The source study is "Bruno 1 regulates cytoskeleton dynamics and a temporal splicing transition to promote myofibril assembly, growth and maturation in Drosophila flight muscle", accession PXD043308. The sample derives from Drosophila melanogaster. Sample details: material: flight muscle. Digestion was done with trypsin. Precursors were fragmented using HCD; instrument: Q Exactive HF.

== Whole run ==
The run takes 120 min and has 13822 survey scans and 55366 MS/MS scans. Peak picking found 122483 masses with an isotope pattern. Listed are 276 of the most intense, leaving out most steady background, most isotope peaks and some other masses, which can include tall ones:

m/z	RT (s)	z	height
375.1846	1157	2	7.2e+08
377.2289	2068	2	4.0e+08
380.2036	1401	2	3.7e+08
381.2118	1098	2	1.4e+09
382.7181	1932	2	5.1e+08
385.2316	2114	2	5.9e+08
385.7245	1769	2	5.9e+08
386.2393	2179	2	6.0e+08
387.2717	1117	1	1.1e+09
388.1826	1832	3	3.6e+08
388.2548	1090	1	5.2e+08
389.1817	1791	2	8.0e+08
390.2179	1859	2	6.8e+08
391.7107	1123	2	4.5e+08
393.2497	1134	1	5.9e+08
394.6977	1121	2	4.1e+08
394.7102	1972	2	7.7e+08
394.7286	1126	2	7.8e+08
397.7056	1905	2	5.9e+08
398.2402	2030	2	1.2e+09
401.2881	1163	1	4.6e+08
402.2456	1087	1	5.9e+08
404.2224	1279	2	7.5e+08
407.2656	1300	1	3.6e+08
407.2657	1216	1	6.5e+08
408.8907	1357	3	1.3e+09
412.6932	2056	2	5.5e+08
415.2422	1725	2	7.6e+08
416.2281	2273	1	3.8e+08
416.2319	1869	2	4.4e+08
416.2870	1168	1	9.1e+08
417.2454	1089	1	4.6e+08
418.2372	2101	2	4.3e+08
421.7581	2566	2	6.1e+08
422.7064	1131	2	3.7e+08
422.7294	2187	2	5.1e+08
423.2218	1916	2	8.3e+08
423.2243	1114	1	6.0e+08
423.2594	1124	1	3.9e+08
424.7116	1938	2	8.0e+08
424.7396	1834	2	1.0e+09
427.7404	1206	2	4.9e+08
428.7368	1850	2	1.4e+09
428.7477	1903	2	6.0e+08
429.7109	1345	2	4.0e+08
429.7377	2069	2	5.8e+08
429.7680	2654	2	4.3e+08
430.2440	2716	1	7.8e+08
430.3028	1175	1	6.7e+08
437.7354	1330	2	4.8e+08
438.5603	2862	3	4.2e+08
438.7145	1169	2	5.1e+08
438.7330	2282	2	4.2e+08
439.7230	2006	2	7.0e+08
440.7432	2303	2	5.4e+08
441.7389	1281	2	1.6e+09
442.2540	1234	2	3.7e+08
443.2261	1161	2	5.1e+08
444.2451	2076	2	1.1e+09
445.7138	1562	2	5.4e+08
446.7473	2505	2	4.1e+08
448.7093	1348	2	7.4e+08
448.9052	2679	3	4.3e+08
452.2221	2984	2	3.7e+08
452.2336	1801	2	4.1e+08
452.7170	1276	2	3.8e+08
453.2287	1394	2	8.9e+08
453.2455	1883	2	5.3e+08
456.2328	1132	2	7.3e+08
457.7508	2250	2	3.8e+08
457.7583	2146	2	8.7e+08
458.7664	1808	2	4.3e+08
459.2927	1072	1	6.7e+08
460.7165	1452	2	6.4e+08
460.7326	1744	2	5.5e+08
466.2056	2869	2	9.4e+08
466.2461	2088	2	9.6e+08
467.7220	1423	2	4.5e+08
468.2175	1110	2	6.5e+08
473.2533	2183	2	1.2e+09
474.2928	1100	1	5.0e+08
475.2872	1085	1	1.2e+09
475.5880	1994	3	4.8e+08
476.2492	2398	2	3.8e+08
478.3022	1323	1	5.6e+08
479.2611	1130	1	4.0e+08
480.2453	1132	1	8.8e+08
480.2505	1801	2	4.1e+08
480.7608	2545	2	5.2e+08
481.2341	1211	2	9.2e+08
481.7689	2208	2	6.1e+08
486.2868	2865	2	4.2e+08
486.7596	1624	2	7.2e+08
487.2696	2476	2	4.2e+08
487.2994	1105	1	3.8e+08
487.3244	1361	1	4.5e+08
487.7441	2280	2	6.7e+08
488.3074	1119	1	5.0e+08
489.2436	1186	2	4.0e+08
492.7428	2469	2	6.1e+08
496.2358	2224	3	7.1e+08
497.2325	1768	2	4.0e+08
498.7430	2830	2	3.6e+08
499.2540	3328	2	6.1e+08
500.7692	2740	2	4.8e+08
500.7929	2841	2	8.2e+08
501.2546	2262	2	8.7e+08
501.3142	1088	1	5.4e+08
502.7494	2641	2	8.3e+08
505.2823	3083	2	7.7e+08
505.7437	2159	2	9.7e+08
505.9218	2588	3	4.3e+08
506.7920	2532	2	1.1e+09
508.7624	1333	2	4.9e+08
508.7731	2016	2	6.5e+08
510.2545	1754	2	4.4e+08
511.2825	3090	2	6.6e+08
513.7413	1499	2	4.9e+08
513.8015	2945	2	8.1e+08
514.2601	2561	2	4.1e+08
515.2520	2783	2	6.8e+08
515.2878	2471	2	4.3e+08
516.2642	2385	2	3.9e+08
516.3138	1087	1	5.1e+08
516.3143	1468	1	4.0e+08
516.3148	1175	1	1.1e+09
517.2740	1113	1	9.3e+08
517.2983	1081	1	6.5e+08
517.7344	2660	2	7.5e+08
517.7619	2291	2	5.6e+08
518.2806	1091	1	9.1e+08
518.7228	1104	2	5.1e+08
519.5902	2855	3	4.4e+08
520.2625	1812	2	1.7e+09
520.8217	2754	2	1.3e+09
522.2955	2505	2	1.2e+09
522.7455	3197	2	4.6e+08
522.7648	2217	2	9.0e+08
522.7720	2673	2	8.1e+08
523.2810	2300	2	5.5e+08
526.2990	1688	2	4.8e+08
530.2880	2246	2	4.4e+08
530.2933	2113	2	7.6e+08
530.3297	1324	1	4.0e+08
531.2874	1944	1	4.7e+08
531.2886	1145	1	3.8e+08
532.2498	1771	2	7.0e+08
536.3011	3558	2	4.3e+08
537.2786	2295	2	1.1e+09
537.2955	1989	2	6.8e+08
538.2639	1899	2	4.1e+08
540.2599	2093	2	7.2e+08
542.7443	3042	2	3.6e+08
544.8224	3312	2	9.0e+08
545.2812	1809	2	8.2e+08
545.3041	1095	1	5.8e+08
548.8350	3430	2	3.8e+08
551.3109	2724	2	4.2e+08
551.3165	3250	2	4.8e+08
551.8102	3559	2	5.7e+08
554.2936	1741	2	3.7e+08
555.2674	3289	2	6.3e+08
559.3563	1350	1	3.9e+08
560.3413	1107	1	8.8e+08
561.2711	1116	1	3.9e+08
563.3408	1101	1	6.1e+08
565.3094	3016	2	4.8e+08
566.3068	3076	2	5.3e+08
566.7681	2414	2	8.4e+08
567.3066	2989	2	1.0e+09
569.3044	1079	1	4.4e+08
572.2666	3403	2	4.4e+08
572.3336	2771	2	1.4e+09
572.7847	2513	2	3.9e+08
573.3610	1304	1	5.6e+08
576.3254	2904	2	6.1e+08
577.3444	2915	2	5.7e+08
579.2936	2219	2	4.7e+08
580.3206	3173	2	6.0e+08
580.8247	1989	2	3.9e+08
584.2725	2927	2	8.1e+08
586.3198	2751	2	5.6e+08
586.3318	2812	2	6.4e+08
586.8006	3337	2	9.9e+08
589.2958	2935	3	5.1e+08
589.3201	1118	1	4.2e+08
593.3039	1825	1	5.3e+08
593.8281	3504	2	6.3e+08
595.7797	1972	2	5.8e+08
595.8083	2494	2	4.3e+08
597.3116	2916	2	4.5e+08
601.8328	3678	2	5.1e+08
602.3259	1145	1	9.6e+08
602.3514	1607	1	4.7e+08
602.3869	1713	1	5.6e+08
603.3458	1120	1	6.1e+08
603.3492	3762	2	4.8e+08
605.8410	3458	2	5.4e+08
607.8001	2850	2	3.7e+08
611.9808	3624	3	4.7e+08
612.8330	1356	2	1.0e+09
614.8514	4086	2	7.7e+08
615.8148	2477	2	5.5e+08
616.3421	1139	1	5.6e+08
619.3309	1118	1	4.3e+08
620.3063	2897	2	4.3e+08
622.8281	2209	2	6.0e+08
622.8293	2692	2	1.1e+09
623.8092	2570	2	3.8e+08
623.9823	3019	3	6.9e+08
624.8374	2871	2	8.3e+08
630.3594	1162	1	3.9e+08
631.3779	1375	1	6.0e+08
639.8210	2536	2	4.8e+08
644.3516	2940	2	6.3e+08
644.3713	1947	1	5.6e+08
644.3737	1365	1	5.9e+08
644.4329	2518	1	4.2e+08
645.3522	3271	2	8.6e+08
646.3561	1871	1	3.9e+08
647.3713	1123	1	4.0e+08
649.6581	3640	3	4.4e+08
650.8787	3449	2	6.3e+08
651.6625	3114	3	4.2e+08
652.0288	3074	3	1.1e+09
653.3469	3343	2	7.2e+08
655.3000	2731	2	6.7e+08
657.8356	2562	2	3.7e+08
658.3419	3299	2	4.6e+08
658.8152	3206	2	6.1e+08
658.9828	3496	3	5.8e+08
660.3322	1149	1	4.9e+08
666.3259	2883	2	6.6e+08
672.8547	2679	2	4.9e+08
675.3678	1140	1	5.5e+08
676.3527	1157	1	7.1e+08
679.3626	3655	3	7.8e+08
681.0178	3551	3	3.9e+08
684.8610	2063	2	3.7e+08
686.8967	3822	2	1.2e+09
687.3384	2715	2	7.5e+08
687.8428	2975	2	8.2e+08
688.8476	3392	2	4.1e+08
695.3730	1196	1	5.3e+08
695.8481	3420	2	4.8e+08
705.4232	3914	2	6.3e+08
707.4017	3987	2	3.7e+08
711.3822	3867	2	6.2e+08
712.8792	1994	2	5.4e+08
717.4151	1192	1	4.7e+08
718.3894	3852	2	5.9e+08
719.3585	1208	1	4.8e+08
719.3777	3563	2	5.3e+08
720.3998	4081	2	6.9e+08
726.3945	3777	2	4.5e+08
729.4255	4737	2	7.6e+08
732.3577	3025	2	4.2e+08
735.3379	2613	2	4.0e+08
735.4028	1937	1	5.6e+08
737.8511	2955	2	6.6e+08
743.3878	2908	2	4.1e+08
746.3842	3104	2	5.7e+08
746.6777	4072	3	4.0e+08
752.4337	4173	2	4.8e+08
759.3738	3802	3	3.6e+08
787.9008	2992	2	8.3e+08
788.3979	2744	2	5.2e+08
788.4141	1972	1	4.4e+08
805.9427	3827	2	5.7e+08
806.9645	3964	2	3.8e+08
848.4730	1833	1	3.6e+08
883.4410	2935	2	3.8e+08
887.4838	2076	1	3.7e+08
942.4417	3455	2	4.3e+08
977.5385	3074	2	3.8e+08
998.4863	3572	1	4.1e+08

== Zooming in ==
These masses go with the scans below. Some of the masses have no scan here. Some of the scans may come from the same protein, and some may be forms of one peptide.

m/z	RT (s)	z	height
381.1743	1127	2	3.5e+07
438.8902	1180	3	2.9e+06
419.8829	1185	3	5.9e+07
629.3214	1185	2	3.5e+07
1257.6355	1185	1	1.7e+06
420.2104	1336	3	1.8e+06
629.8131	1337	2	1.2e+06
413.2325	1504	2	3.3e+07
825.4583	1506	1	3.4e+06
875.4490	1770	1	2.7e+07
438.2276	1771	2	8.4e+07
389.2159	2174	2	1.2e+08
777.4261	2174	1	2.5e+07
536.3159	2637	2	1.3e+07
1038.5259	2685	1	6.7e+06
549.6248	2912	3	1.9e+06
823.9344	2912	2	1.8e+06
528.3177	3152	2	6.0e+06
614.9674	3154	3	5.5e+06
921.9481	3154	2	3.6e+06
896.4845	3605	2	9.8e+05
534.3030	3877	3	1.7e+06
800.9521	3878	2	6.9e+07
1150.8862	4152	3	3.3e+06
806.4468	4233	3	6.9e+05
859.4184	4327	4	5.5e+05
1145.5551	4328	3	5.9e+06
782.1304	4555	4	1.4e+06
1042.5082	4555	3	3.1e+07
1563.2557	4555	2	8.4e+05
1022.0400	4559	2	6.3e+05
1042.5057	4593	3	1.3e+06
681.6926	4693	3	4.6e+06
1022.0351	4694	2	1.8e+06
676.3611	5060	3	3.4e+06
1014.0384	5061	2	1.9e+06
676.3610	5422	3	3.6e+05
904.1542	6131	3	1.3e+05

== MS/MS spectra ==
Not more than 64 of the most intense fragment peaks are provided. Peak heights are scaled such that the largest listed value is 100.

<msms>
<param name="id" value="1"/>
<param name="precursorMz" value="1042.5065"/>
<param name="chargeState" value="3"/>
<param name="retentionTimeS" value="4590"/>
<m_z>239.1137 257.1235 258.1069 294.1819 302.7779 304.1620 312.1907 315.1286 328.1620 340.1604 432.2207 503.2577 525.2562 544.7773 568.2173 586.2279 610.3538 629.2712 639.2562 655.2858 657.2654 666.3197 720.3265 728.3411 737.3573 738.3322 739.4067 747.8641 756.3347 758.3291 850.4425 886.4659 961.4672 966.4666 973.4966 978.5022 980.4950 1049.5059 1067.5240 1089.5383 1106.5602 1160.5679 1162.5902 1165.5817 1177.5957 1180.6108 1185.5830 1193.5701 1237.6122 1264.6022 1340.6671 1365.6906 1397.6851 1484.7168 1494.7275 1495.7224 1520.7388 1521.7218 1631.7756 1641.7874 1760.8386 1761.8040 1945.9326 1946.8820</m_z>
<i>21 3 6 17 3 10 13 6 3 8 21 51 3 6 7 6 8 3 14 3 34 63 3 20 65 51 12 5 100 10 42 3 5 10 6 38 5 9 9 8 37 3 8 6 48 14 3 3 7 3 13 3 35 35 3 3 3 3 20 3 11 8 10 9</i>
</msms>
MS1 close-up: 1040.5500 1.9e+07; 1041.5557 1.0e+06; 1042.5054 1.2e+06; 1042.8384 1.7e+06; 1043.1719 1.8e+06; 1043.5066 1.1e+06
Peaks accounted for:
y2	304.16
y3	432.22
y4	503.26
y5	666.32
y6	737.36
y7	850.44
y8	978.50
y9	1106.56
y10	1177.60
y11	1340.67
y12	1397.69
y13	1484.72
y14	1631.78
y15	1760.84
y17	1945.93
y21²⁺	1185.58
b2	239.11
b3	340.16
b5	586.23
b6	657.27
b7	756.33
b9	966.47
b10	1067.52
b11	1180.61
b12	1237.61
b13	1365.69
b14	1494.73
b14²⁺	747.86
b15	1641.79
y6-NH3	720.33
y8-NH3	961.47
y9-NH3	1089.54
y9-H2O²⁺	544.78
y10-NH3	1160.57
b5-H2O	568.22
b6-H2O	639.26
b7-H2O	738.33
b10-H2O	1049.51
b10-H2O²⁺	525.26
b11-H2O	1162.59
a6	629.27
a7	728.34
int. QQ	257.12
int. QE	258.11
int. PLT-H2O	294.18
int. PLT	312.19
int. GQE	315.13
int. AQQ	328.16
int. PLTLGQ	610.35
b14 M+1	1495.72
Likeliest peptide: THTMDAVPLTLGQEFSGYAQQLAYAQER - near certain
Protein: fumarate hydratase (Fum1, Q8SXM1)

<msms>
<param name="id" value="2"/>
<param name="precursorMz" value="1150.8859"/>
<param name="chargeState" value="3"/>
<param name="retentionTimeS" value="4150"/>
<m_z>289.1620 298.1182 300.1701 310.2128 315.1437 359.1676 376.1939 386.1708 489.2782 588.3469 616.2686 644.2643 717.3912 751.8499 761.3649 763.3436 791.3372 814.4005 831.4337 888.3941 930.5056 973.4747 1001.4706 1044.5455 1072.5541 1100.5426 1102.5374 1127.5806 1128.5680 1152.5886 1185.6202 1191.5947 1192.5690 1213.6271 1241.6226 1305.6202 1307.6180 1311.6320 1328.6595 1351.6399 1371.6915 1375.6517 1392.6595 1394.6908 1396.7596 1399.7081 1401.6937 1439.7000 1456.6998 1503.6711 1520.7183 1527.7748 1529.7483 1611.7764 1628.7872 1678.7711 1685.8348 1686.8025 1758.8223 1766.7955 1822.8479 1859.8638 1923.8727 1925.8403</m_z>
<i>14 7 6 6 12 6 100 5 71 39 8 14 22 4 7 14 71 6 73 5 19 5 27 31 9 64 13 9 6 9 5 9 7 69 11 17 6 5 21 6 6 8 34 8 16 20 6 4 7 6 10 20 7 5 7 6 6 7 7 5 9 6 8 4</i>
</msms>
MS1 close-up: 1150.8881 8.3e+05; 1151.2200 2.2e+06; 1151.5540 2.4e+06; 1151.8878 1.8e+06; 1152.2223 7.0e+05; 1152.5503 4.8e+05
Peaks accounted for:
y2	289.16
y3	376.19
y4	489.28
y5	588.35
y6	717.39
y7	831.43
y8	930.51
y9	1044.55
y10	1191.59
y11	1305.62
y12	1392.66
y13	1520.72
y15	1678.77
y17	1822.85
y18	1923.87
b5	644.26
b6	791.34
b7	888.39
b8	1001.47
b9	1100.54
b10	1213.63
b11	1399.71
b12	1527.77
b14	1685.83
y3-NH3	359.17
y7-NH3	814.40
y10-CH4SO	1127.58
y11-CH4SO	1241.62
y12-CH4SO	1328.66
y13-NH3	1503.67
y13-H2O²⁺	751.85
b13-NH3	1611.78
a6	763.34
a8	973.47
a9	1072.55
int. IW	300.17
int. PLV	310.21
int. WQ	315.14
Likeliest peptide: LYDDHFPLVIWQTGSGTQSNM(ox)NVNEVISNR - near certain
Protein: fumarate hydratase (Fum1, Q8SXM1)

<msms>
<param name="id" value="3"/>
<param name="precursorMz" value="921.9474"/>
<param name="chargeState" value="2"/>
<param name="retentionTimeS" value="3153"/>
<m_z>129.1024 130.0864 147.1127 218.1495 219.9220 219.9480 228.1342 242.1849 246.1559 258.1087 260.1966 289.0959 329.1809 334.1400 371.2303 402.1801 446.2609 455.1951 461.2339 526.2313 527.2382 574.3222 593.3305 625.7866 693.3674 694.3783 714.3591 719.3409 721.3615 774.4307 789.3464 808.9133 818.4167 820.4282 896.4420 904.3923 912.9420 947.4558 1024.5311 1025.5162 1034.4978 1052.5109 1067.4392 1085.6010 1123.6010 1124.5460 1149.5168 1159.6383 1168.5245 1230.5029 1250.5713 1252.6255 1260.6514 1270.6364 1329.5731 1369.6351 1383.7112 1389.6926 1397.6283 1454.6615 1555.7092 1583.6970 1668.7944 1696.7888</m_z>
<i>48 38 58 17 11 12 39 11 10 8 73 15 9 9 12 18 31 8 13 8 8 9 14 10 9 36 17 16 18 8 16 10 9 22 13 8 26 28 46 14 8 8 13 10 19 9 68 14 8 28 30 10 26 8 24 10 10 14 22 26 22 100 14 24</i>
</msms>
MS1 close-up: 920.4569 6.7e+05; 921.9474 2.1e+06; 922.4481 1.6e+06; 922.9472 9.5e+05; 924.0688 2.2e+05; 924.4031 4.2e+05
Peaks accounted for:
y1	147.11
y2	260.20
y4	446.26
y5	593.33
y6	694.38
y8	896.44
y10	1124.55
y12²⁺	714.36
b6	719.34
b7	818.42
b8	947.46
b9	1034.50
b10	1149.52
b11	1250.57
b11²⁺	625.79
b12	1397.63
b13	1454.66
b14	1583.70
b15	1696.79
y1-H2O	129.10
y1-NH3	130.09
y2-H2O	242.18
y3-H2O	371.23
a12	1369.64
a14	1555.71
a15	1668.79
precursor-H2O²⁺	912.94
int. QE	258.11
int. FGE	334.14
Likeliest peptide: ASQEFRVESDTFGELK - near certain
Protein: fumarate hydratase (Fum1, Q8SXM1)
Apparently also in the isolation window: LC(cam)GAIVYYDGQQDDAR, charge 2, m/z 922.42; its peaks: y2 246.16, b4 402.18, y7 789.35, y9 1067.44, y10 1230.50, y11 1329.57

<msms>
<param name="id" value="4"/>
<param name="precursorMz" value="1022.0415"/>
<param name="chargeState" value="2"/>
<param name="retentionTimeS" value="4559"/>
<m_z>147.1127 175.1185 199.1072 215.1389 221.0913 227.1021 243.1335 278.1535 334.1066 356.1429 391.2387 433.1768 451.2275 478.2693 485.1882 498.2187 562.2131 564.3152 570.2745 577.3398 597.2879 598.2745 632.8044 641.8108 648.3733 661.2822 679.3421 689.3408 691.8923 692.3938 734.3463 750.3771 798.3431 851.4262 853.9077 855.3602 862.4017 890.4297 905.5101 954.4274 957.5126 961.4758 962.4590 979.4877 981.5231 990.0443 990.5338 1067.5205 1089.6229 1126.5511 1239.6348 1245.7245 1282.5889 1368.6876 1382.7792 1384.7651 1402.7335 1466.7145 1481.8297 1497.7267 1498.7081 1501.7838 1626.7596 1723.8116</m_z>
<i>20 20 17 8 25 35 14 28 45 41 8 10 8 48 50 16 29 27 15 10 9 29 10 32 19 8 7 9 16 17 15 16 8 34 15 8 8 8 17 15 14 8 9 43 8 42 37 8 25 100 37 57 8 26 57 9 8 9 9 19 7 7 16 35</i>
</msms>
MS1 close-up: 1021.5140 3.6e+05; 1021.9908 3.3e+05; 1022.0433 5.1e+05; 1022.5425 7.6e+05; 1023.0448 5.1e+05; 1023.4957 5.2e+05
Peaks accounted for:
y1	147.11
y2	278.15
y3	391.24
y4	478.27
y5	577.34
y6	648.37
y10	1089.62
y12	1245.72
y13	1382.78
y13²⁺	691.89
y14	1481.83
b3	334.11
b4	433.18
b5	562.21
b6	661.28
b7	798.34
b8	855.36
b9	954.43
b10	1067.52
b12	1282.59
b12²⁺	641.81
b14	1466.71
b5-CH4SO	498.22
b6-CH4SO	597.29
b7-CH4SO	734.35
b9-CH4SO	890.43
b12-H2O²⁺	632.80
b13-H2O²⁺	689.34
b14-CH4SO	1402.73
y13²⁺ M+1	692.39
Likeliest peptide: DAM(ox)VEVHGVLNTIAVSLMK - very likely
Protein: fumarate hydratase (Fum1, Q8SXM1)

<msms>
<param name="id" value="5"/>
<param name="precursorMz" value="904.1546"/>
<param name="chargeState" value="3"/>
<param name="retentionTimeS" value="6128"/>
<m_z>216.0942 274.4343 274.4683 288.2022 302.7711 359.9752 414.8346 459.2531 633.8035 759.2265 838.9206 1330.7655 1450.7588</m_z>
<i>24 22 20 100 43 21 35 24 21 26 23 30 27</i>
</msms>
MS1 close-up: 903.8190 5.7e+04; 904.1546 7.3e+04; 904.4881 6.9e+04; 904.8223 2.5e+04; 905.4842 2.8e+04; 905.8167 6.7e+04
Peaks accounted for:
y2	288.20
y12	1330.77
b12²⁺	633.80
b14	1450.76
Likeliest peptide: DAMVEVHGVLNTIAVSLMKIANDIR with an M+1 precursor - toss-up
Protein: fumarate hydratase (Fum1, Q8SXM1), if the peptide is right

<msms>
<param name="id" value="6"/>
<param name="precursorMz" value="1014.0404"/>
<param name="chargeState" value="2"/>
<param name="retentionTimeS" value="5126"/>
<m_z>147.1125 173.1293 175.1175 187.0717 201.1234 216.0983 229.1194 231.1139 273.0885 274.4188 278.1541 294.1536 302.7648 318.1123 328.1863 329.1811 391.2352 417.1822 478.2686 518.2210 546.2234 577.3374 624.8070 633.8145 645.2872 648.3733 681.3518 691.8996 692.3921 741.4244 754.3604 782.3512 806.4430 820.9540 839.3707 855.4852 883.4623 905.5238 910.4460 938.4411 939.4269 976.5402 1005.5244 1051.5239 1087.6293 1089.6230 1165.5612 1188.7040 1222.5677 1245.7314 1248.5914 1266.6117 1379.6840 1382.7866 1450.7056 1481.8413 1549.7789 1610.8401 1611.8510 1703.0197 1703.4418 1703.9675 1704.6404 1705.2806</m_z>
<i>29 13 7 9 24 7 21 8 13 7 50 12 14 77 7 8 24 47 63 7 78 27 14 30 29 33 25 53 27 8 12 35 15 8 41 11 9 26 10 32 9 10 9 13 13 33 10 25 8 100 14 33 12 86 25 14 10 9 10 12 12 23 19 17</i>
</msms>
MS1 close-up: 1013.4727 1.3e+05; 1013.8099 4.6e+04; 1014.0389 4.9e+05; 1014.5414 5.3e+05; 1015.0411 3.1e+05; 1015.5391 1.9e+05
Against scan 4, the neutral mass is about 16.00 Da lighter. Shared peaks include that scan's y4, y5, y6, y10, y12, y13, y13²⁺ and y14. Shifted by that mass: scan 4's b3 to 318.11, b4 to 417.18, b5 to 546.22, b6 to 645.29, b7 to 782.35.
Peaks accounted for:
y1	147.11
y2	278.15
y3	391.24
y4	478.27
y5	577.34
y6	648.37
y9	976.54
y10	1089.62
y11	1188.70
y12	1245.73
y13	1382.79
y13²⁺	691.90
y14	1481.84
y14²⁺	741.42
y16²⁺	855.49
b2	187.07
b3	318.11
b4	417.18
b5	546.22
b6	645.29
b7	782.35
b8	839.37
b9	938.44
b10	1051.52
b11	1165.56
b12	1266.61
b12²⁺	633.81
b13	1379.68
b15	1549.78
b12-H2O	1248.59
b12-H2O²⁺	624.81
b13-H2O²⁺	681.35
a9	910.45
precursor-NH3²⁺	1005.52
int. SL-CO	173.13
int. SL	201.12
int. NT	216.10
int. VE	229.12
int. MV	231.11
int. VHG	294.15
int. VEV	328.19
int. LNT	329.18
Likeliest peptide: DAMVEVHGVLNTIAVSLMK - near certain
Protein: fumarate hydratase (Fum1, Q8SXM1)

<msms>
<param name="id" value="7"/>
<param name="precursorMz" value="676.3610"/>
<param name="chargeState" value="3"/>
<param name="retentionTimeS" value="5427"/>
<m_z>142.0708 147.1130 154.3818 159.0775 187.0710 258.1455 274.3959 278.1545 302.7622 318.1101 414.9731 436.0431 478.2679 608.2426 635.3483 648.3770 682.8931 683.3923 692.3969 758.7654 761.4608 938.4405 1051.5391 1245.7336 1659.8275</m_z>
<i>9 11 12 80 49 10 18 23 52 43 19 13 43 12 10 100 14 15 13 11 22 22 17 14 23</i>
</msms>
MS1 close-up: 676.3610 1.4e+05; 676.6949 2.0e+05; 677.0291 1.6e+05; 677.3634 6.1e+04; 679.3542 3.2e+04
Same neutral mass as scan 6, in a different charge state, but 5 min later. Recurring here: that scan's b3, b9, b10, y1, y2, y4, y6 and y12.
Peaks accounted for:
y1	147.11
y2	278.15
y4	478.27
y6	648.38
y7	761.46
y12	1245.73
b2	187.07
b3	318.11
b9	938.44
b10	1051.54
y13-H2O²⁺	682.89
y13-NH3²⁺	683.39
a2	159.08
int. AVS	258.15
Likeliest peptide: DAMVEVHGVLNTIAVSLMK - near certain
Protein: fumarate hydratase (Fum1, Q8SXM1)

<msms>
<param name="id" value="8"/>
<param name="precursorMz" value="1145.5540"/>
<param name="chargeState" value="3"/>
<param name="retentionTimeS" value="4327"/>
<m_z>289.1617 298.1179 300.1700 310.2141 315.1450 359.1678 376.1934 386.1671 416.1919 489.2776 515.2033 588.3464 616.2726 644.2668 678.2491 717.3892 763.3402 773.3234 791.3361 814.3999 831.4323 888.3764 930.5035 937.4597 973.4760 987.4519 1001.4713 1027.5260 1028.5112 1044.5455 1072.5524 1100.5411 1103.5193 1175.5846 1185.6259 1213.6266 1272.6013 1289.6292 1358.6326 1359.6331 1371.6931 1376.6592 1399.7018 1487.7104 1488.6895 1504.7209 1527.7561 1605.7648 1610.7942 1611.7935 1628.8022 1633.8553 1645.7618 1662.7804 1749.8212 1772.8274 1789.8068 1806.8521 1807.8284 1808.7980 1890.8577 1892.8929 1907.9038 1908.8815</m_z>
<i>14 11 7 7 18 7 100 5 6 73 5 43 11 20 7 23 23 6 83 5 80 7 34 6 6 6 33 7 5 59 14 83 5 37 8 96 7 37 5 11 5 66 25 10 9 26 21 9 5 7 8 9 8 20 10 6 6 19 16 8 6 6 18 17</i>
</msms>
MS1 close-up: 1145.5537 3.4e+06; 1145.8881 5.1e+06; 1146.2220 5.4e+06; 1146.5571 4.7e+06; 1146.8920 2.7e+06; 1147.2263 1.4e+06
Relative to scan 2, this peptide measures about 16.00 Da lighter. Recurring here: that scan's y2, y3, y4, y5, y6, y7, y8 and y9. Shifted by that mass: scan 2's y10 to 1175.58, y11 to 1289.63, y12 to 1376.66, y13 to 1504.72, y15 to 1662.78.
Peaks accounted for:
y2	289.16
y3	376.19
y4	489.28
y5	588.35
y6	717.39
y7	831.43
y8	930.50
y9	1044.55
y10	1175.58
y11	1289.63
y12	1376.66
y13	1504.72
y14	1605.76
y15	1662.78
y16	1749.82
y17	1806.85
y18	1907.90
b5	644.27
b6	791.34
b8	1001.47
b9	1100.54
b10	1213.63
b11	1399.70
b12	1527.76
b13	1628.80
b24²⁺	1359.63
y3-NH3	359.17
y7-NH3	814.40
y9-NH3	1027.53
y11-NH3	1272.60
y15-NH3	1645.76
y17-NH3	1789.81
y18-NH3	1890.86
b6-H2O	773.32
b13-H2O	1610.79
b13-NH3	1611.79
a5	616.27
a6	763.34
a8	973.48
a9	1072.55
a10	1185.63
int. IW	300.17
int. PLV	310.21
int. WQ	315.15
int. WQT	416.19
Likeliest peptide: LYDDHFPLVIWQTGSGTQSNMNVNEVISNR - near certain
Protein: fumarate hydratase (Fum1, Q8SXM1)

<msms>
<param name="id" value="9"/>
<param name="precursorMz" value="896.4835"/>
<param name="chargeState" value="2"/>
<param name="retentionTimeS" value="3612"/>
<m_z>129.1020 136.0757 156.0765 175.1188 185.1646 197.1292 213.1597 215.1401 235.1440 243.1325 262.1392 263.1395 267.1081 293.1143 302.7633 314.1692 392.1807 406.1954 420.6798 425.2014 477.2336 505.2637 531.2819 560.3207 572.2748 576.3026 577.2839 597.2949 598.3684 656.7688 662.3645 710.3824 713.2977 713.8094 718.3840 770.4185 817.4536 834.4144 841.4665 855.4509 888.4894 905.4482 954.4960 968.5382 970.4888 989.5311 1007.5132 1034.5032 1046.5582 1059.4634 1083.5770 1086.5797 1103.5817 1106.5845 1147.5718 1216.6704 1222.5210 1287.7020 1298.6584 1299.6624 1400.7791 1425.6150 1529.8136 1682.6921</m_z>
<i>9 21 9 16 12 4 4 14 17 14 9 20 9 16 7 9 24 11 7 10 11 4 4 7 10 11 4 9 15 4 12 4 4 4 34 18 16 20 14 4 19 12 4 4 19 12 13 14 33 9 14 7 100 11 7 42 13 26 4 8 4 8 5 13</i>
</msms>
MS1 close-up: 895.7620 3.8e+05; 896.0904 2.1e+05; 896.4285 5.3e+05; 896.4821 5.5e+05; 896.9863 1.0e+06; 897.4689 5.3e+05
Peaks accounted for:
y1	175.12
y5	560.32
y7	718.38
y8	817.45
y9	888.49
y10	989.53
y11	1046.56
y12	1103.58
y13	1216.67
y14	1287.70
y15	1400.78
y16	1529.81
b2	263.14
b3	392.18
b4	505.26
b5	576.30
a2	235.14
int. EL-CO	215.14
int. EL	243.13
int. YE	293.11
int. ELA	314.17
int. YEL	406.20
int. YELA	477.23
Imm-Y	136.08
Likeliest peptide: VYELALGGTAVGTGLNTR - near certain
Protein: fumarate hydratase (Fum1, Q8SXM1)

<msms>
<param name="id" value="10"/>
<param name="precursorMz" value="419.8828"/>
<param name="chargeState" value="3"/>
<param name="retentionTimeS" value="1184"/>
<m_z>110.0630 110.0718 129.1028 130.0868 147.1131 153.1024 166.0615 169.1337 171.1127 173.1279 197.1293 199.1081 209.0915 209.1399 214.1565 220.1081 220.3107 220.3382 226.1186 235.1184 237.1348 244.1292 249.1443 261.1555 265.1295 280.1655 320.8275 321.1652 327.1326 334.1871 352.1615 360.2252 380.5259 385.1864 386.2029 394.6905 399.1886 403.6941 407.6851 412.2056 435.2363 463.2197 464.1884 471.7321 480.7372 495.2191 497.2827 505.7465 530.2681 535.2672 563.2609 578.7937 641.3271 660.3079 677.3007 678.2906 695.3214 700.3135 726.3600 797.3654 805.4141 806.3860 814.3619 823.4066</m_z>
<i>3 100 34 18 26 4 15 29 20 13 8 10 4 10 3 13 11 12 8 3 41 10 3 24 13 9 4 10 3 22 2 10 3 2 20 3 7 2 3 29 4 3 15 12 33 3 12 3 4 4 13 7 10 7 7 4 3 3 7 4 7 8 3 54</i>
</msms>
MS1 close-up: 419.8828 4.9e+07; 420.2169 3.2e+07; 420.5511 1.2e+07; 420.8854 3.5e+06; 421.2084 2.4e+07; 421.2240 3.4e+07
Peaks accounted for:
y1	147.11
y2	261.16
y3	360.23
y4	497.28
y4²⁺	249.14
y6	726.36
y7	823.41
y7²⁺	412.21
y8²⁺	480.74
y8³⁺	320.83
y9²⁺	530.27
y10²⁺	578.79
y10³⁺	386.20
b2	199.11
b4	435.24
y1-H2O	129.10
y1-NH3	130.09
y2-NH3	244.13
y7-NH3	806.39
y7-NH3²⁺	403.69
y8-H2O²⁺	471.73
b3-H2O	280.17
a2	171.11
int. PV-CO	169.13
int. PV	197.13
int. VH-CO	209.14
int. HP	235.12
int. VH	237.13
int. PND	327.13
int. PVH	334.19
int. DHV	352.16
int. HPND	464.19
int. PNDHV	563.26
int. PVHPND	660.31
int. PNDHVN	677.30
Imm-H	110.07
Likeliest peptide: TPVHPNDHVNK - near certain
Protein: fumarate hydratase (Fum1, Q8SXM1)

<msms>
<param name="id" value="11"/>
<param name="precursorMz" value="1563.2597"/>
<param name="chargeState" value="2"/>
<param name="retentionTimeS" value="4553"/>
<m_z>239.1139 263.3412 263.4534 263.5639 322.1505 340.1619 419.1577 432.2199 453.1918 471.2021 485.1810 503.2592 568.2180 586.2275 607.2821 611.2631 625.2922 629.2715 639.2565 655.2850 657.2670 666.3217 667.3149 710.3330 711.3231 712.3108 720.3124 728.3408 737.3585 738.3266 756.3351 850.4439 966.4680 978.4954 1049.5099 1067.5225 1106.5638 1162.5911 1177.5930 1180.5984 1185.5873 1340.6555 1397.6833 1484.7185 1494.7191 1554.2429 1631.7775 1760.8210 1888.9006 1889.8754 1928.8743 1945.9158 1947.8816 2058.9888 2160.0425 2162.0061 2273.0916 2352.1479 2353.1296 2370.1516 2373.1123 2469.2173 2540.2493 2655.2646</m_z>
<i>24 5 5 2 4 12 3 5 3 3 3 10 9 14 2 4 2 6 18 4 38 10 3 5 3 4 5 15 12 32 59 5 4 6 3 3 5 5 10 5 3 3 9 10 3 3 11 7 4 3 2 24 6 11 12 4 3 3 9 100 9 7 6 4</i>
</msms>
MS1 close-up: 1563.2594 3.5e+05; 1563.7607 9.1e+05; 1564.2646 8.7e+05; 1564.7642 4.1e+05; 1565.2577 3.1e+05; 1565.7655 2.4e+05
Same neutral mass as scan 1, in a different charge state. Recurring here: that scan's y10, y11, y12, y13, y14, y15, y17 and y21²⁺.
Peaks accounted for:
y3	432.22
y4	503.26
y5	666.32
y6	737.36
y7	850.44
y8	978.50
y9	1106.56
y10	1177.59
y11	1340.66
y12	1397.68
y13	1484.72
y14	1631.78
y15	1760.82
y16	1888.90
y17	1945.92
y18	2058.99
y19	2160.04
y20	2273.09
y21	2370.15
y21²⁺	1185.59
y22	2469.22
y23	2540.25
y24	2655.26
b2	239.11
b3	340.16
b4	471.20
b5	586.23
b6	657.27
b7	756.34
b9	966.47
b10	1067.52
b11	1180.60
b14	1494.72
y17-NH3	1928.87
y21-H2O	2352.15
y21-NH3	2353.13
b3-H2O	322.15
b4-H2O	453.19
b5-H2O	568.22
b6-H2O	639.26
b7-H2O	738.33
b10-H2O	1049.51
b11-H2O	1162.59
a6	629.27
a7	728.34
precursor-H2O²⁺	1554.24
int. TMDA	419.16
int. HTMD	485.18
Likeliest peptide: THTMDAVPLTLGQEFSGYAQQLAYAQER - near certain
Protein: fumarate hydratase (Fum1, Q8SXM1)

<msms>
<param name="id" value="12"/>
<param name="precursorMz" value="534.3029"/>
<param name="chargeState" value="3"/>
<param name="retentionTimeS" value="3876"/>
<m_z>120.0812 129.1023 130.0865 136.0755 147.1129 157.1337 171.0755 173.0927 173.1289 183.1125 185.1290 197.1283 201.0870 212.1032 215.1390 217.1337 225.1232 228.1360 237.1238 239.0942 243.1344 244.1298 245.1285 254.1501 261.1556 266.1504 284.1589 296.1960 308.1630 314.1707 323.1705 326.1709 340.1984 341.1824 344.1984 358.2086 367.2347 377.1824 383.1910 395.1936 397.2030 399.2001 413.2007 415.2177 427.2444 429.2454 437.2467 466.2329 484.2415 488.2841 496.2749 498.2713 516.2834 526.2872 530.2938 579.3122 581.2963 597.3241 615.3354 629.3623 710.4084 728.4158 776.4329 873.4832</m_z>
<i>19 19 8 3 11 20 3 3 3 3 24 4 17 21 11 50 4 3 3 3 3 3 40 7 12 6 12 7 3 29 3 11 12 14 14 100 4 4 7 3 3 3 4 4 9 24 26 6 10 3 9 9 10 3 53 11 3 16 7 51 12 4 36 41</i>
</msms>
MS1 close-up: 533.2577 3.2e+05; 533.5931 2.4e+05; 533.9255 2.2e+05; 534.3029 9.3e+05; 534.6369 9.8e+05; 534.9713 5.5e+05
Peaks accounted for:
y1	147.11
y2	261.16
y3	358.21
y4	429.25
y5	530.29
y6	629.36
y7	776.43
y8	873.48
y8²⁺	437.25
b2	185.13
b3	314.17
b6	615.34
b7	728.42
y1-H2O	129.10
y1-NH3	130.09
y2-NH3	244.13
y3-H2O	340.20
y3-NH3	341.18
y11-NH3²⁺	579.31
b6-H2O	597.32
b7-H2O	710.41
a2	157.13
int. TA	173.09
int. LT-H2O	197.13
int. AE	201.09
int. PN	212.10
int. LT	215.14
int. PF-CO	217.13
int. EL-H2O	225.12
int. EL	243.13
int. PF	245.13
int. PFV	344.20
int. AELT	415.22
int. PFVTA	516.28
Imm-F	120.08
Likeliest peptide: IAELTSLPFVTAPNK - near certain
Protein: fumarate hydratase (Fum1, Q8SXM1)

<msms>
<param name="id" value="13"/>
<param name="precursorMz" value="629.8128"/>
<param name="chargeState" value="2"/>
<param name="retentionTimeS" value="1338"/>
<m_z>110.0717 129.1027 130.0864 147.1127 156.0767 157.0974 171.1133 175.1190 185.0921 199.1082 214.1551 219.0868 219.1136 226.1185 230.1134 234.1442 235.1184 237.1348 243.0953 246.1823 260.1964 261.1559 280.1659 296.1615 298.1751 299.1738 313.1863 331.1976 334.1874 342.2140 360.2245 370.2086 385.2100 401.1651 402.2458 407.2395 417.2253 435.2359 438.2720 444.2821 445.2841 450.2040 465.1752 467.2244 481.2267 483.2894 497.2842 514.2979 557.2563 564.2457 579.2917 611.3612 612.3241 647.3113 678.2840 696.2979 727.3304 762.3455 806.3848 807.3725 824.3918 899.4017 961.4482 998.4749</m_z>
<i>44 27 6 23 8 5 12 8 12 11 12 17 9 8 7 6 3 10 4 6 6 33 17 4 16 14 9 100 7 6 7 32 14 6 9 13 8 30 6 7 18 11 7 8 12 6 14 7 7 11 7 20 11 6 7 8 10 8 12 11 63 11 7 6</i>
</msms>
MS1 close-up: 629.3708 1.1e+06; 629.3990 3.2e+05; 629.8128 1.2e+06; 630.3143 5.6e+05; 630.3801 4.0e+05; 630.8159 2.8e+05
Against scan 10, this peptide measures about 0.98 Da heavier. Shared peaks include that scan's b2, b4, y1, y2, y3 and y4. Moved by the same mass, divided by the ion's charge: that scan's y6 to 727.33, y7 to 824.39, y8²⁺ to 481.23, y10²⁺ to 579.29.
Peaks accounted for:
y1	147.11
y2	261.16
y3	360.22
y4	497.28
y6	727.33
y7	824.39
y8	961.45
y8²⁺	481.23
y10²⁺	579.29
b2	199.11
b3	298.18
b4	435.24
b6	647.31
b7	762.35
b8	899.40
b8²⁺	450.20
b9	998.47
y1-H2O	129.10
y1-NH3	130.09
y3-H2O	342.21
y7-H2O	806.38
y7-NH3	807.37
b3-H2O	280.17
b4-H2O	417.23
a2	171.11
a4	407.24
int. HP	235.12
int. VH	237.13
int. PVH	334.19
int. HPN(deam)D	465.18
int. PN(deam)DHV	564.25
int. PN(deam)DHVN	678.28
Imm-H	110.07
Likeliest peptide: TPVHPN(deam)DHVNK - very likely
Protein: fumarate hydratase (Fum1, Q8SXM1)

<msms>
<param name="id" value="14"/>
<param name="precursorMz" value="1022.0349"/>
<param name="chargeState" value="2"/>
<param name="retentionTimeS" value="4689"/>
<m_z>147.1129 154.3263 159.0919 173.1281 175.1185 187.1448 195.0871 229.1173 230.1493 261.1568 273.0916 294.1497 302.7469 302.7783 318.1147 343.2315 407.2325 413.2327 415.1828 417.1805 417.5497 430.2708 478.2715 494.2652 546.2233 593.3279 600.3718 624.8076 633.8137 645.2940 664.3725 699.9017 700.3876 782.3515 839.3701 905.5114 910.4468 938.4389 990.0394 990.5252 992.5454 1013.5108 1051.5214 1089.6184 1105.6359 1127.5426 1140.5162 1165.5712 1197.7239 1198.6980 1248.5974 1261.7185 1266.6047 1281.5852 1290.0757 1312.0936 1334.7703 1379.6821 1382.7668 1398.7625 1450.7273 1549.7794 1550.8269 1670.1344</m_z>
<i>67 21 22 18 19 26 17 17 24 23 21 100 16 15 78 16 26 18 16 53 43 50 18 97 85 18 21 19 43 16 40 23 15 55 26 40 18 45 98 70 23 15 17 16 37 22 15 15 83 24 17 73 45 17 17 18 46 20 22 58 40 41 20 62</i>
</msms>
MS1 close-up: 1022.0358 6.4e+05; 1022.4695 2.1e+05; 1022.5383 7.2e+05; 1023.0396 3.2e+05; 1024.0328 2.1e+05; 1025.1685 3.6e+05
Relative to scan 6, this peptide measures about 15.99 Da heavier. The peaks in common include scan 6's b9, b10, b11, b12, b12²⁺, b13, b15 and y1. Moved by the same mass: scan 6's y2 to 294.15, y3 to 407.23, y4 to 494.27, y5 to 593.33, y6 to 664.37.
Peaks accounted for:
y1	147.11
y2	294.15
y3	407.23
y4	494.27
y5	593.33
y6	664.37
y9	992.55
y10	1105.64
y12	1261.72
y13	1398.76
y13²⁺	699.90
b3	318.11
b4	417.18
b5	546.22
b6	645.29
b7	782.35
b8	839.37
b9	938.44
b10	1051.52
b11	1165.57
b12	1266.60
b12²⁺	633.81
b13	1379.68
b14	1450.73
b15	1549.78
y2-CH4SO	230.15
y3-CH4SO	343.23
y6-CH4SO	600.37
y12-CH4SO	1197.72
b12-H2O	1248.60
b12-H2O²⁺	624.81
a9	910.45
precursor-CH4SO²⁺	990.04
precursor-NH3²⁺	1013.51
int. HG	195.09
int. VE	229.12
Likeliest peptide: DAMVEVHGVLNTIAVSLM(ox)K - near certain
Protein: fumarate hydratase (Fum1, Q8SXM1)

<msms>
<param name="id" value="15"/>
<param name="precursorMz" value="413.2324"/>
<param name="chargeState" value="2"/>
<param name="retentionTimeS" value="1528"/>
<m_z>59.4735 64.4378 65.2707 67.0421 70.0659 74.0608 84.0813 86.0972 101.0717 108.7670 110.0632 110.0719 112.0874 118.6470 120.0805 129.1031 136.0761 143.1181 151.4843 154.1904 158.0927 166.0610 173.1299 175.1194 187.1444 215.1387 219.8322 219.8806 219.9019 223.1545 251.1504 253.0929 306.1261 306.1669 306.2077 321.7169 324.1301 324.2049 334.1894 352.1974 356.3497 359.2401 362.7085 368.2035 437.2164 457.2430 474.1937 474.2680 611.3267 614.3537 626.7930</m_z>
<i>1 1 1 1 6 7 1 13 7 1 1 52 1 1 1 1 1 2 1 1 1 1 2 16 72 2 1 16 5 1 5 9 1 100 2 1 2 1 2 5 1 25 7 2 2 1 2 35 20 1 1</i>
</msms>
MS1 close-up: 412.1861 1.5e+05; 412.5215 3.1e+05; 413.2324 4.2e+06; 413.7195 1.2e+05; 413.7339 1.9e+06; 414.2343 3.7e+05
Peaks accounted for:
y1	175.12
y3	359.24
y4	474.27
y5	611.33
y5²⁺	306.17
y6²⁺	362.71
b2	215.14
b3	352.20
y1-NH3	158.09
y4-NH3	457.24
b3-H2O	334.19
a1	74.06
a2	187.14
a3	324.20
int. LH-CO	223.15
int. LH	251.15
int. HD	253.09
int. HDA	324.13
int. LHDA	437.22
Imm-L/I	86.10
Imm-H	110.07
Imm-R-NH3	112.09
Likeliest peptide: TLHDALR - near certain
Protein: fumarate hydratase (Fum1, Q8SXM1)

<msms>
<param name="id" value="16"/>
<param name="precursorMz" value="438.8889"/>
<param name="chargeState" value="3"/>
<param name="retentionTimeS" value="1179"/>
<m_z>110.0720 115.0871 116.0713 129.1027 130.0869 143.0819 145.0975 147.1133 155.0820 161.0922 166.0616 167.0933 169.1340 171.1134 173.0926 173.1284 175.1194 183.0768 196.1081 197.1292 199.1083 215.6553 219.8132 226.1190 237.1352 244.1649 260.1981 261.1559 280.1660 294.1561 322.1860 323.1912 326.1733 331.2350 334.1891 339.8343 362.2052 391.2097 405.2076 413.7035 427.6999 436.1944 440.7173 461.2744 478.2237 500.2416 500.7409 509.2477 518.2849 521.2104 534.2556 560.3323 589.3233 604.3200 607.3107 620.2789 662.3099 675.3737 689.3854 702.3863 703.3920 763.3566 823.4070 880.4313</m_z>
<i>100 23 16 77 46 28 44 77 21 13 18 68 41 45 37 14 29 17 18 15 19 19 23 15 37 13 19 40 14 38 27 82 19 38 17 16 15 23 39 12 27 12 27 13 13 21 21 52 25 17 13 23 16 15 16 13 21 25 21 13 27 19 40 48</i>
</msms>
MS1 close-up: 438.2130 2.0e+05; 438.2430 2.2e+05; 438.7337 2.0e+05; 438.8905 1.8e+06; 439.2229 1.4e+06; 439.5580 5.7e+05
Compared with scan 10, the neutral mass is about 57.02 Da heavier. Recurring here: that scan's b2, y1 and y2. Moved by the same mass, divided by the ion's charge: scan 10's y7 to 880.43, y7²⁺ to 440.72, y8²⁺ to 509.25, y8³⁺ to 339.83, y10²⁺ to 607.31.
Peaks accounted for:
y1	147.11
y2	261.16
y7	880.43
y7²⁺	440.72
y8²⁺	509.25
y8³⁺	339.83
y10²⁺	607.31
y10³⁺	405.21
b2	199.11
b8²⁺	478.22
y1-H2O	129.10
y1-NH3	130.09
y8-H2O²⁺	500.24
b3-H2O	280.17
a2	171.11
int. PVH	334.19
int. PNDH(cam)	521.21
int. PNDH(cam)V	620.28
Imm-H	110.07
y8-H2O²⁺ M+1	500.74
Likeliest peptide: TPVHPNDH(cam)VNK - toss-up; TPVH(cam)PNDHVNK - long shot; TPVHPND(cam)HVNK - long shot
Protein: fumarate hydratase (Fum1, Q8SXM1), if the peptide is right

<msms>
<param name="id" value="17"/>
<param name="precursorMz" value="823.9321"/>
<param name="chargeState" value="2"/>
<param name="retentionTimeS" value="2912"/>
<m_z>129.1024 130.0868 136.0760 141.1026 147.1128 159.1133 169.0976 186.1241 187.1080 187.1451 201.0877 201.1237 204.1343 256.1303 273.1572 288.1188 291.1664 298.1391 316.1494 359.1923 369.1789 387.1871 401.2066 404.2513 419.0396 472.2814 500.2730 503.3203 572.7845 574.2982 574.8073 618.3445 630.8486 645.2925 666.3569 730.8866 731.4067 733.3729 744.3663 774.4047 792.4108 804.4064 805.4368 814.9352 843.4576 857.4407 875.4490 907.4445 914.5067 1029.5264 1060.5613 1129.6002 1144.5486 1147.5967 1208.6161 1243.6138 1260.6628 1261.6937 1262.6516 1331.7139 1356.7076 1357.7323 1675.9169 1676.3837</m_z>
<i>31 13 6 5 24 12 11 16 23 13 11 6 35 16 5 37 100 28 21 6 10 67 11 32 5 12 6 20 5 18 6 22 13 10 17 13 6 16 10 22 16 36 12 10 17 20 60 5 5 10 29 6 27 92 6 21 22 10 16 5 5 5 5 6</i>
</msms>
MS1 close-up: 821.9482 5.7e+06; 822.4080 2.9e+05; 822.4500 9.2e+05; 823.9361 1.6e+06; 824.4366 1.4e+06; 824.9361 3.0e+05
Peaks accounted for:
y1	147.11
y2	204.13
y3	291.17
y4	404.25
y5	503.32
y6	618.34
y7	733.37
y8	804.41
y9	875.45
y10	1060.56
y11	1147.60
y11²⁺	574.30
y12	1260.66
y12²⁺	630.85
y13	1331.71
y13²⁺	666.36
y14²⁺	730.89
y15²⁺	774.40
b2	187.11
b3	316.15
b4	387.19
b5	500.27
b8	843.46
b9	914.51
b10	1029.53
b11	1144.55
b11²⁺	572.78
b12	1243.61
b13	1356.71
y1-H2O	129.10
y1-NH3	130.09
y2-H2O	186.12
y3-H2O	273.16
y9-H2O	857.44
y11-H2O	1129.60
b2-H2O	169.10
b3-H2O	298.14
b4-H2O	369.18
a2	159.11
a4	359.19
precursor-H2O²⁺	814.94
int. EA	201.09
int. IS	201.12
int. SEA	288.12
int. SEAI	401.21
Likeliest peptide: VSEAISK(cam)AADDVISGK - very likely
Protein: fumarate hydratase (Fum1, Q8SXM1)

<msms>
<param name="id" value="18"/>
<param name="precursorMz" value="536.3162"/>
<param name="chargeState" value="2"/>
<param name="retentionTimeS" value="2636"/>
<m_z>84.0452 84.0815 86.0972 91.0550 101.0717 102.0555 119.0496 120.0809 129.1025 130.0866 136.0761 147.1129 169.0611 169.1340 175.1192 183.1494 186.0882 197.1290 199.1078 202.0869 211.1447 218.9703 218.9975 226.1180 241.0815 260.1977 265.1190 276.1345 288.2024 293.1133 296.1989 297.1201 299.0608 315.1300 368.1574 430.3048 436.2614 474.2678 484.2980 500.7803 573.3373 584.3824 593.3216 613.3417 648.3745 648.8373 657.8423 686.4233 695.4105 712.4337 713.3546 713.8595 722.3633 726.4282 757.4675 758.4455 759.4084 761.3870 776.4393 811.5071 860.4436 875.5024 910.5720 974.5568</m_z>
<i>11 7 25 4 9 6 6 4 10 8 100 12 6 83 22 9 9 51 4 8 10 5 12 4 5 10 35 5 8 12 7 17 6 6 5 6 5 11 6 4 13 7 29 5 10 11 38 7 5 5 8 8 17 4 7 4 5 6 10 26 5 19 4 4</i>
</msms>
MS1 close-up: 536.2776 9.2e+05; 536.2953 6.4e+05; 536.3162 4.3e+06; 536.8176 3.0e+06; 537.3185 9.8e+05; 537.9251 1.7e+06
Peaks accounted for:
y1	147.11
y2	260.20
y4	430.30
y6	648.37
y7	776.44
y8	875.50
y9	974.56
b2	197.13
b3	296.20
y1-H2O	129.10
y1-NH3	130.09
y6-CH4SO	584.38
y7-CH4SO	712.43
y7-NH3	759.41
y8-CH4SO	811.51
y9-CH4SO	910.57
a2	169.13
Imm-Q-NH3	84.05
Imm-K-NH3	84.08
Imm-L/I	86.10
Imm-Q	101.07
Likeliest peptide: PVVQAM(ox)GILK - near certain
Protein: fumarate hydratase (Fum1, Q8SXM1)

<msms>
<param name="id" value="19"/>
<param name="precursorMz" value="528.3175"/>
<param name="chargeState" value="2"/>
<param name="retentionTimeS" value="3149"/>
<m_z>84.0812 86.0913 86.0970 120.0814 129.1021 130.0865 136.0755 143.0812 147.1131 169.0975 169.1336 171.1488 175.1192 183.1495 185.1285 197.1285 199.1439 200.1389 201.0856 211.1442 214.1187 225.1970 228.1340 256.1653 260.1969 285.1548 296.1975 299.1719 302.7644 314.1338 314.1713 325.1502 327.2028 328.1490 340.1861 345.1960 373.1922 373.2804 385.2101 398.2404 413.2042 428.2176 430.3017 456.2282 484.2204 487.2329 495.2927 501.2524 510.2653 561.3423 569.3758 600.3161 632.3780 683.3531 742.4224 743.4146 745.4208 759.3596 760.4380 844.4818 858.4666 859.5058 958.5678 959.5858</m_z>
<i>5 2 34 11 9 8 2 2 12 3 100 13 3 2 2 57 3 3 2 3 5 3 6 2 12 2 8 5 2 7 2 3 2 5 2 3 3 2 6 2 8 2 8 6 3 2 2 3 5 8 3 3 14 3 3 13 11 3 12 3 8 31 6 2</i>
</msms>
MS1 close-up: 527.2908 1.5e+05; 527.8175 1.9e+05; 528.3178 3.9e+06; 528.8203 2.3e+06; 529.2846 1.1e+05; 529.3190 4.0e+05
Relative to scan 18, this peptide measures about 16.00 Da lighter. Shared peaks include scan 18's b2, b3, y1, y2 and y4. Moved by the same mass: scan 18's y6 to 632.38, y7 to 760.44, y8 to 859.51, y9 to 958.57.
Peaks accounted for:
y1	147.11
y2	260.20
y3	373.28
y4	430.30
y5	561.34
y6	632.38
y7	760.44
y8	859.51
y9	958.57
b2	197.13
b3	296.20
b5	495.29
b7	683.35
y1-H2O	129.10
y1-NH3	130.09
y7-NH3	743.41
a2	169.13
int. VV-CO	171.15
int. VV	199.14
int. VQ-CO	200.14
int. VQ	228.13
int. VQA	299.17
int. VVQ	327.20
int. AMGI	373.19
int. VVQA	398.24
Imm-K-NH3	84.08
Imm-L/I	86.10
Likeliest peptide: PVVQAMGILK - near certain
Protein: fumarate hydratase (Fum1, Q8SXM1)

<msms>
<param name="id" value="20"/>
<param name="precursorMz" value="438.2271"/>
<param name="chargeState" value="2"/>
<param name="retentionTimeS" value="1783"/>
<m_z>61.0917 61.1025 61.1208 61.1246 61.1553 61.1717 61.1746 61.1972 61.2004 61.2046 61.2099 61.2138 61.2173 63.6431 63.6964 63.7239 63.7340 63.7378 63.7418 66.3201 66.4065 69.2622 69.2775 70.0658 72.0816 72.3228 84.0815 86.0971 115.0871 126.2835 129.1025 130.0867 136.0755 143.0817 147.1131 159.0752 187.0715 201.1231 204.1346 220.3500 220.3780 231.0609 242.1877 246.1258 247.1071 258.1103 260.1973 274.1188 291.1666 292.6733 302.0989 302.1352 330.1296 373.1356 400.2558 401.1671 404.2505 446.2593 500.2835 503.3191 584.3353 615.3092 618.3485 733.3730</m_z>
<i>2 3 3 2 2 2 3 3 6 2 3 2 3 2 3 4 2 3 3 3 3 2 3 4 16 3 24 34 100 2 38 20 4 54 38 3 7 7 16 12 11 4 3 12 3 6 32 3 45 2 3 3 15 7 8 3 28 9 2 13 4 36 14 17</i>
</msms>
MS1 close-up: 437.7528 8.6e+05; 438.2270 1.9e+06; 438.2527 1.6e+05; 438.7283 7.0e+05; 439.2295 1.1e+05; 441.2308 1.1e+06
Compared with scan 17, this peptide measures about 771.41 Da lighter. The peaks in common include that scan's y1, y2, y3, y4, y5, y6 and y7. Moved by the same mass: scan 17's b10 to 258.11 (b3 here), b11 to 373.14 (b4 here).
Peaks accounted for:
y1	147.11
y2	204.13
y3	291.17
y4	404.25
y5	503.32
y6	618.35
y7	733.37
b2	143.08
b3	258.11
b4	373.14
y1-H2O	129.10
y1-NH3	130.09
a2	115.09
int. AD-CO	159.08
int. AD	187.07
int. IS	201.12
int. DD	231.06
int. ADD	302.10
int. DDV	330.13
int. ADDV	401.17
Imm-V	72.08
Imm-K-NH3	84.08
Imm-L/I	86.10
Likeliest peptide: AADDVISGK - near certain
Protein: fumarate hydratase (Fum1, Q8SXM1)

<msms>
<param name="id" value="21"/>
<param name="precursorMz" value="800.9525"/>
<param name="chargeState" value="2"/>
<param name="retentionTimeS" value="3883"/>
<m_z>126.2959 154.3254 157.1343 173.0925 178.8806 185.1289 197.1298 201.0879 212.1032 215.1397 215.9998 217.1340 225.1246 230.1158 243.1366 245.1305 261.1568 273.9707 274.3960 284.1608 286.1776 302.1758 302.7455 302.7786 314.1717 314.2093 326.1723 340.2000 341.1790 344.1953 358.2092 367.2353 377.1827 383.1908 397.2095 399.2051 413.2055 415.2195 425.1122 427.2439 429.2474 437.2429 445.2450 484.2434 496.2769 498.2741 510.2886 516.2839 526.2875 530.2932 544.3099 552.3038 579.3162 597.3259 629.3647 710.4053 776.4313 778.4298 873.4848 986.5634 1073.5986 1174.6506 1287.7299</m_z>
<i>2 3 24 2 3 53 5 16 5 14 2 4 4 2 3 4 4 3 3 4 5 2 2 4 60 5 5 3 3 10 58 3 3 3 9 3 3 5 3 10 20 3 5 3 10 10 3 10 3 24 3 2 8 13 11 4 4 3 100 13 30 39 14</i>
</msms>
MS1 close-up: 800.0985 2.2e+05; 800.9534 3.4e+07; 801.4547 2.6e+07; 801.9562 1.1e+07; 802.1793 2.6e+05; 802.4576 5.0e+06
Same neutral mass as scan 12, at another charge and at about the same time. Recurring here: scan 12's y2, y3, y4, y5, y6, y7, y8 and y8²⁺.
Peaks accounted for:
y2	261.16
y3	358.21
y4	429.25
y5	530.29
y6	629.36
y7	776.43
y8	873.48
y8²⁺	437.24
y9	986.56
y10	1073.60
y11	1174.65
y12	1287.73
b2	185.13
b3	314.17
y3-H2O	340.20
y3-NH3	341.18
y11-NH3²⁺	579.32
b5-H2O	510.29
b6-H2O	597.33
b7-H2O	710.41
a2	157.13
a3	286.18
int. TA	173.09
int. LT-H2O	197.13
int. AE	201.09
int. PN	212.10
int. LT	215.14
int. PF-CO	217.13
int. EL-H2O	225.12
int. EL	243.14
int. PF	245.13
int. PFV	344.20
int. AELT	415.22
int. SLPF	445.25
int. PFVTA	516.28
Likeliest peptide: IAELTSLPFVTAPNK - near certain
Protein: fumarate hydratase (Fum1, Q8SXM1)

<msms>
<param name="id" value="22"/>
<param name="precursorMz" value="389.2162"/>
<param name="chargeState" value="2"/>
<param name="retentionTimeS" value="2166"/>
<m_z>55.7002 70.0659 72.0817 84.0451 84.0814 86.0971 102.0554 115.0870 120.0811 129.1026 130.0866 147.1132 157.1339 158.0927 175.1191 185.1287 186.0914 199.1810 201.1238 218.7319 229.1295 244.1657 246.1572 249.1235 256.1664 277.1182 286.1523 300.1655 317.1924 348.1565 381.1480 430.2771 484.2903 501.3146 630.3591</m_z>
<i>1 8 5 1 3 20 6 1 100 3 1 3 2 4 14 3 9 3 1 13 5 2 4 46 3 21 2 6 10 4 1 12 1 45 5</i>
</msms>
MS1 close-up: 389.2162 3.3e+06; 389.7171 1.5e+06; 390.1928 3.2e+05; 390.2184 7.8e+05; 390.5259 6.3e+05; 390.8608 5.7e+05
Peaks accounted for:
y1	175.12
y2	246.16
y3	317.19
y4	430.28
y5	501.31
y6	630.36
b2	277.12
b3	348.16
y1-NH3	158.09
y2-NH3	229.13
y3-NH3	300.17
y5-NH3	484.29
a2	249.12
int. AL-CO	157.13
int. AL	185.13
int. ALA	256.17
Imm-E-H2O	84.05
Imm-L/I	86.10
Imm-E	102.06
Imm-F	120.08
Likeliest peptide: FEALAAR - near certain
Protein: fumarate hydratase (Fum1, Q8SXM1)

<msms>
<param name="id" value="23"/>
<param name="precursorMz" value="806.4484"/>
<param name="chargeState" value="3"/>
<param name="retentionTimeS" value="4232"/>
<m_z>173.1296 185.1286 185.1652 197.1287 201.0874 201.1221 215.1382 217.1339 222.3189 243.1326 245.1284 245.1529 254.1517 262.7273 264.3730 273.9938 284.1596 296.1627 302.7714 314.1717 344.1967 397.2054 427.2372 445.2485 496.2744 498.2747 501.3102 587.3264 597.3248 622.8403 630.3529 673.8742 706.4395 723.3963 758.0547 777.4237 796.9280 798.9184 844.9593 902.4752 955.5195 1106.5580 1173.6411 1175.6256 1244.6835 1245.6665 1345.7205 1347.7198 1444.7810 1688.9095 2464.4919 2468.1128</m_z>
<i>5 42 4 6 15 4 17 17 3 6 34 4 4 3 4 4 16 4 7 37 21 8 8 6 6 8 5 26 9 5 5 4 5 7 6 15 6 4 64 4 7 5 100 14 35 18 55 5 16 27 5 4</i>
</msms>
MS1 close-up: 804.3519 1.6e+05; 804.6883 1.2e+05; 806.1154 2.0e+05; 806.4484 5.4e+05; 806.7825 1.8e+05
Peaks accounted for:
y5	501.31
y6	630.35
y7	777.42
y11	1245.67
y13²⁺	723.40
y14²⁺	796.93
b2	185.13
b3	314.17
b3-H2O	296.16
b6-H2O	597.32
Likeliest peptide: IAELTSLPFVTAPNK(cm)FEALAAR - long shot
Protein: fumarate hydratase (Fum1, Q8SXM1), if the peptide is right

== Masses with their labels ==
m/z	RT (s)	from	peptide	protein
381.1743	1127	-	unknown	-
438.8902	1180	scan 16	TPVHPNDH(cam)VNK (uncertain)	Fum1, if the peptide is right
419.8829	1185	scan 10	TPVHPNDHVNK	Fum1
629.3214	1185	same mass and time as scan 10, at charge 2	TPVHPNDHVNK	Fum1
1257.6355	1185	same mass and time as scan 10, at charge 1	TPVHPNDHVNK	Fum1
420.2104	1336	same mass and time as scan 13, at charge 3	TPVHPN(deam)DHVNK	Fum1
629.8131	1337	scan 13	TPVHPN(deam)DHVNK	Fum1
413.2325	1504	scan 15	TLHDALR	Fum1
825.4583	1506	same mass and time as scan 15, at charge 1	TLHDALR	Fum1
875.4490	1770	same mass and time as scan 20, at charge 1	AADDVISGK	Fum1
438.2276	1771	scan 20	AADDVISGK	Fum1
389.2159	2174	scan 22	FEALAAR	Fum1
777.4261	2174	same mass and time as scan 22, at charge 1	FEALAAR	Fum1
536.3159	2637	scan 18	PVVQAM(ox)GILK	Fum1
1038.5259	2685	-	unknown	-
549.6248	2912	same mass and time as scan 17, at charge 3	VSEAISK(cam)AADDVISGK	Fum1
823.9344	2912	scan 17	VSEAISK(cam)AADDVISGK	Fum1
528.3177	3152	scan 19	PVVQAMGILK	Fum1
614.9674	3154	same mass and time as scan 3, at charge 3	ASQEFRVESDTFGELK	Fum1
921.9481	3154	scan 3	ASQEFRVESDTFGELK	Fum1
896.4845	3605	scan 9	VYELALGGTAVGTGLNTR	Fum1
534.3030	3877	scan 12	IAELTSLPFVTAPNK	Fum1
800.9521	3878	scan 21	IAELTSLPFVTAPNK	Fum1
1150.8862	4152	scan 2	LYDDHFPLVIWQTGSGTQSNM(ox)NVNEVISNR	Fum1
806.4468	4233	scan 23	IAELTSLPFVTAPNK(cm)FEALAAR (only a guess)	Fum1, if the peptide is right
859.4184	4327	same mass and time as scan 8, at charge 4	LYDDHFPLVIWQTGSGTQSNMNVNEVISNR	Fum1
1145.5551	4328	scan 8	LYDDHFPLVIWQTGSGTQSNMNVNEVISNR	Fum1
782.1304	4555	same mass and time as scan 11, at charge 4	THTMDAVPLTLGQEFSGYAQQLAYAQER	Fum1
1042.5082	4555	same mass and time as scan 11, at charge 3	THTMDAVPLTLGQEFSGYAQQLAYAQER	Fum1
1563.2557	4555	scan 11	THTMDAVPLTLGQEFSGYAQQLAYAQER	Fum1
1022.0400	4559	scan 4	DAM(ox)VEVHGVLNTIAVSLMK	Fum1
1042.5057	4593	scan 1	THTMDAVPLTLGQEFSGYAQQLAYAQER	Fum1
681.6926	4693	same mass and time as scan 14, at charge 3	DAMVEVHGVLNTIAVSLM(ox)K	Fum1
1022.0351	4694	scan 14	DAMVEVHGVLNTIAVSLM(ox)K	Fum1
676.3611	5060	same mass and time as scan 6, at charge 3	DAMVEVHGVLNTIAVSLMK	Fum1
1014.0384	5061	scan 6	DAMVEVHGVLNTIAVSLMK	Fum1
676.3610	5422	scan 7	DAMVEVHGVLNTIAVSLMK	Fum1
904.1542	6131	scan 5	DAMVEVHGVLNTIAVSLMKIANDIR with an M+1 precursor (uncertain)	Fum1, if the peptide is right

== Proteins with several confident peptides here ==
- Scans 1, 2, 3, 4, 6, 7, 8, 9, 10, 11, 12, 13, 14, 15, 17, 18, 19, 20, 21 and 22: 12 peptides of fumarate hydratase (Fum1, Q8SXM1). These scans cover residues 30-45, 75-84, 100-145, 158-168, 198-204, 219-246, 254-271 and 282-322 of its 495 residues. Scans 5, 16 and 23 may belong here too.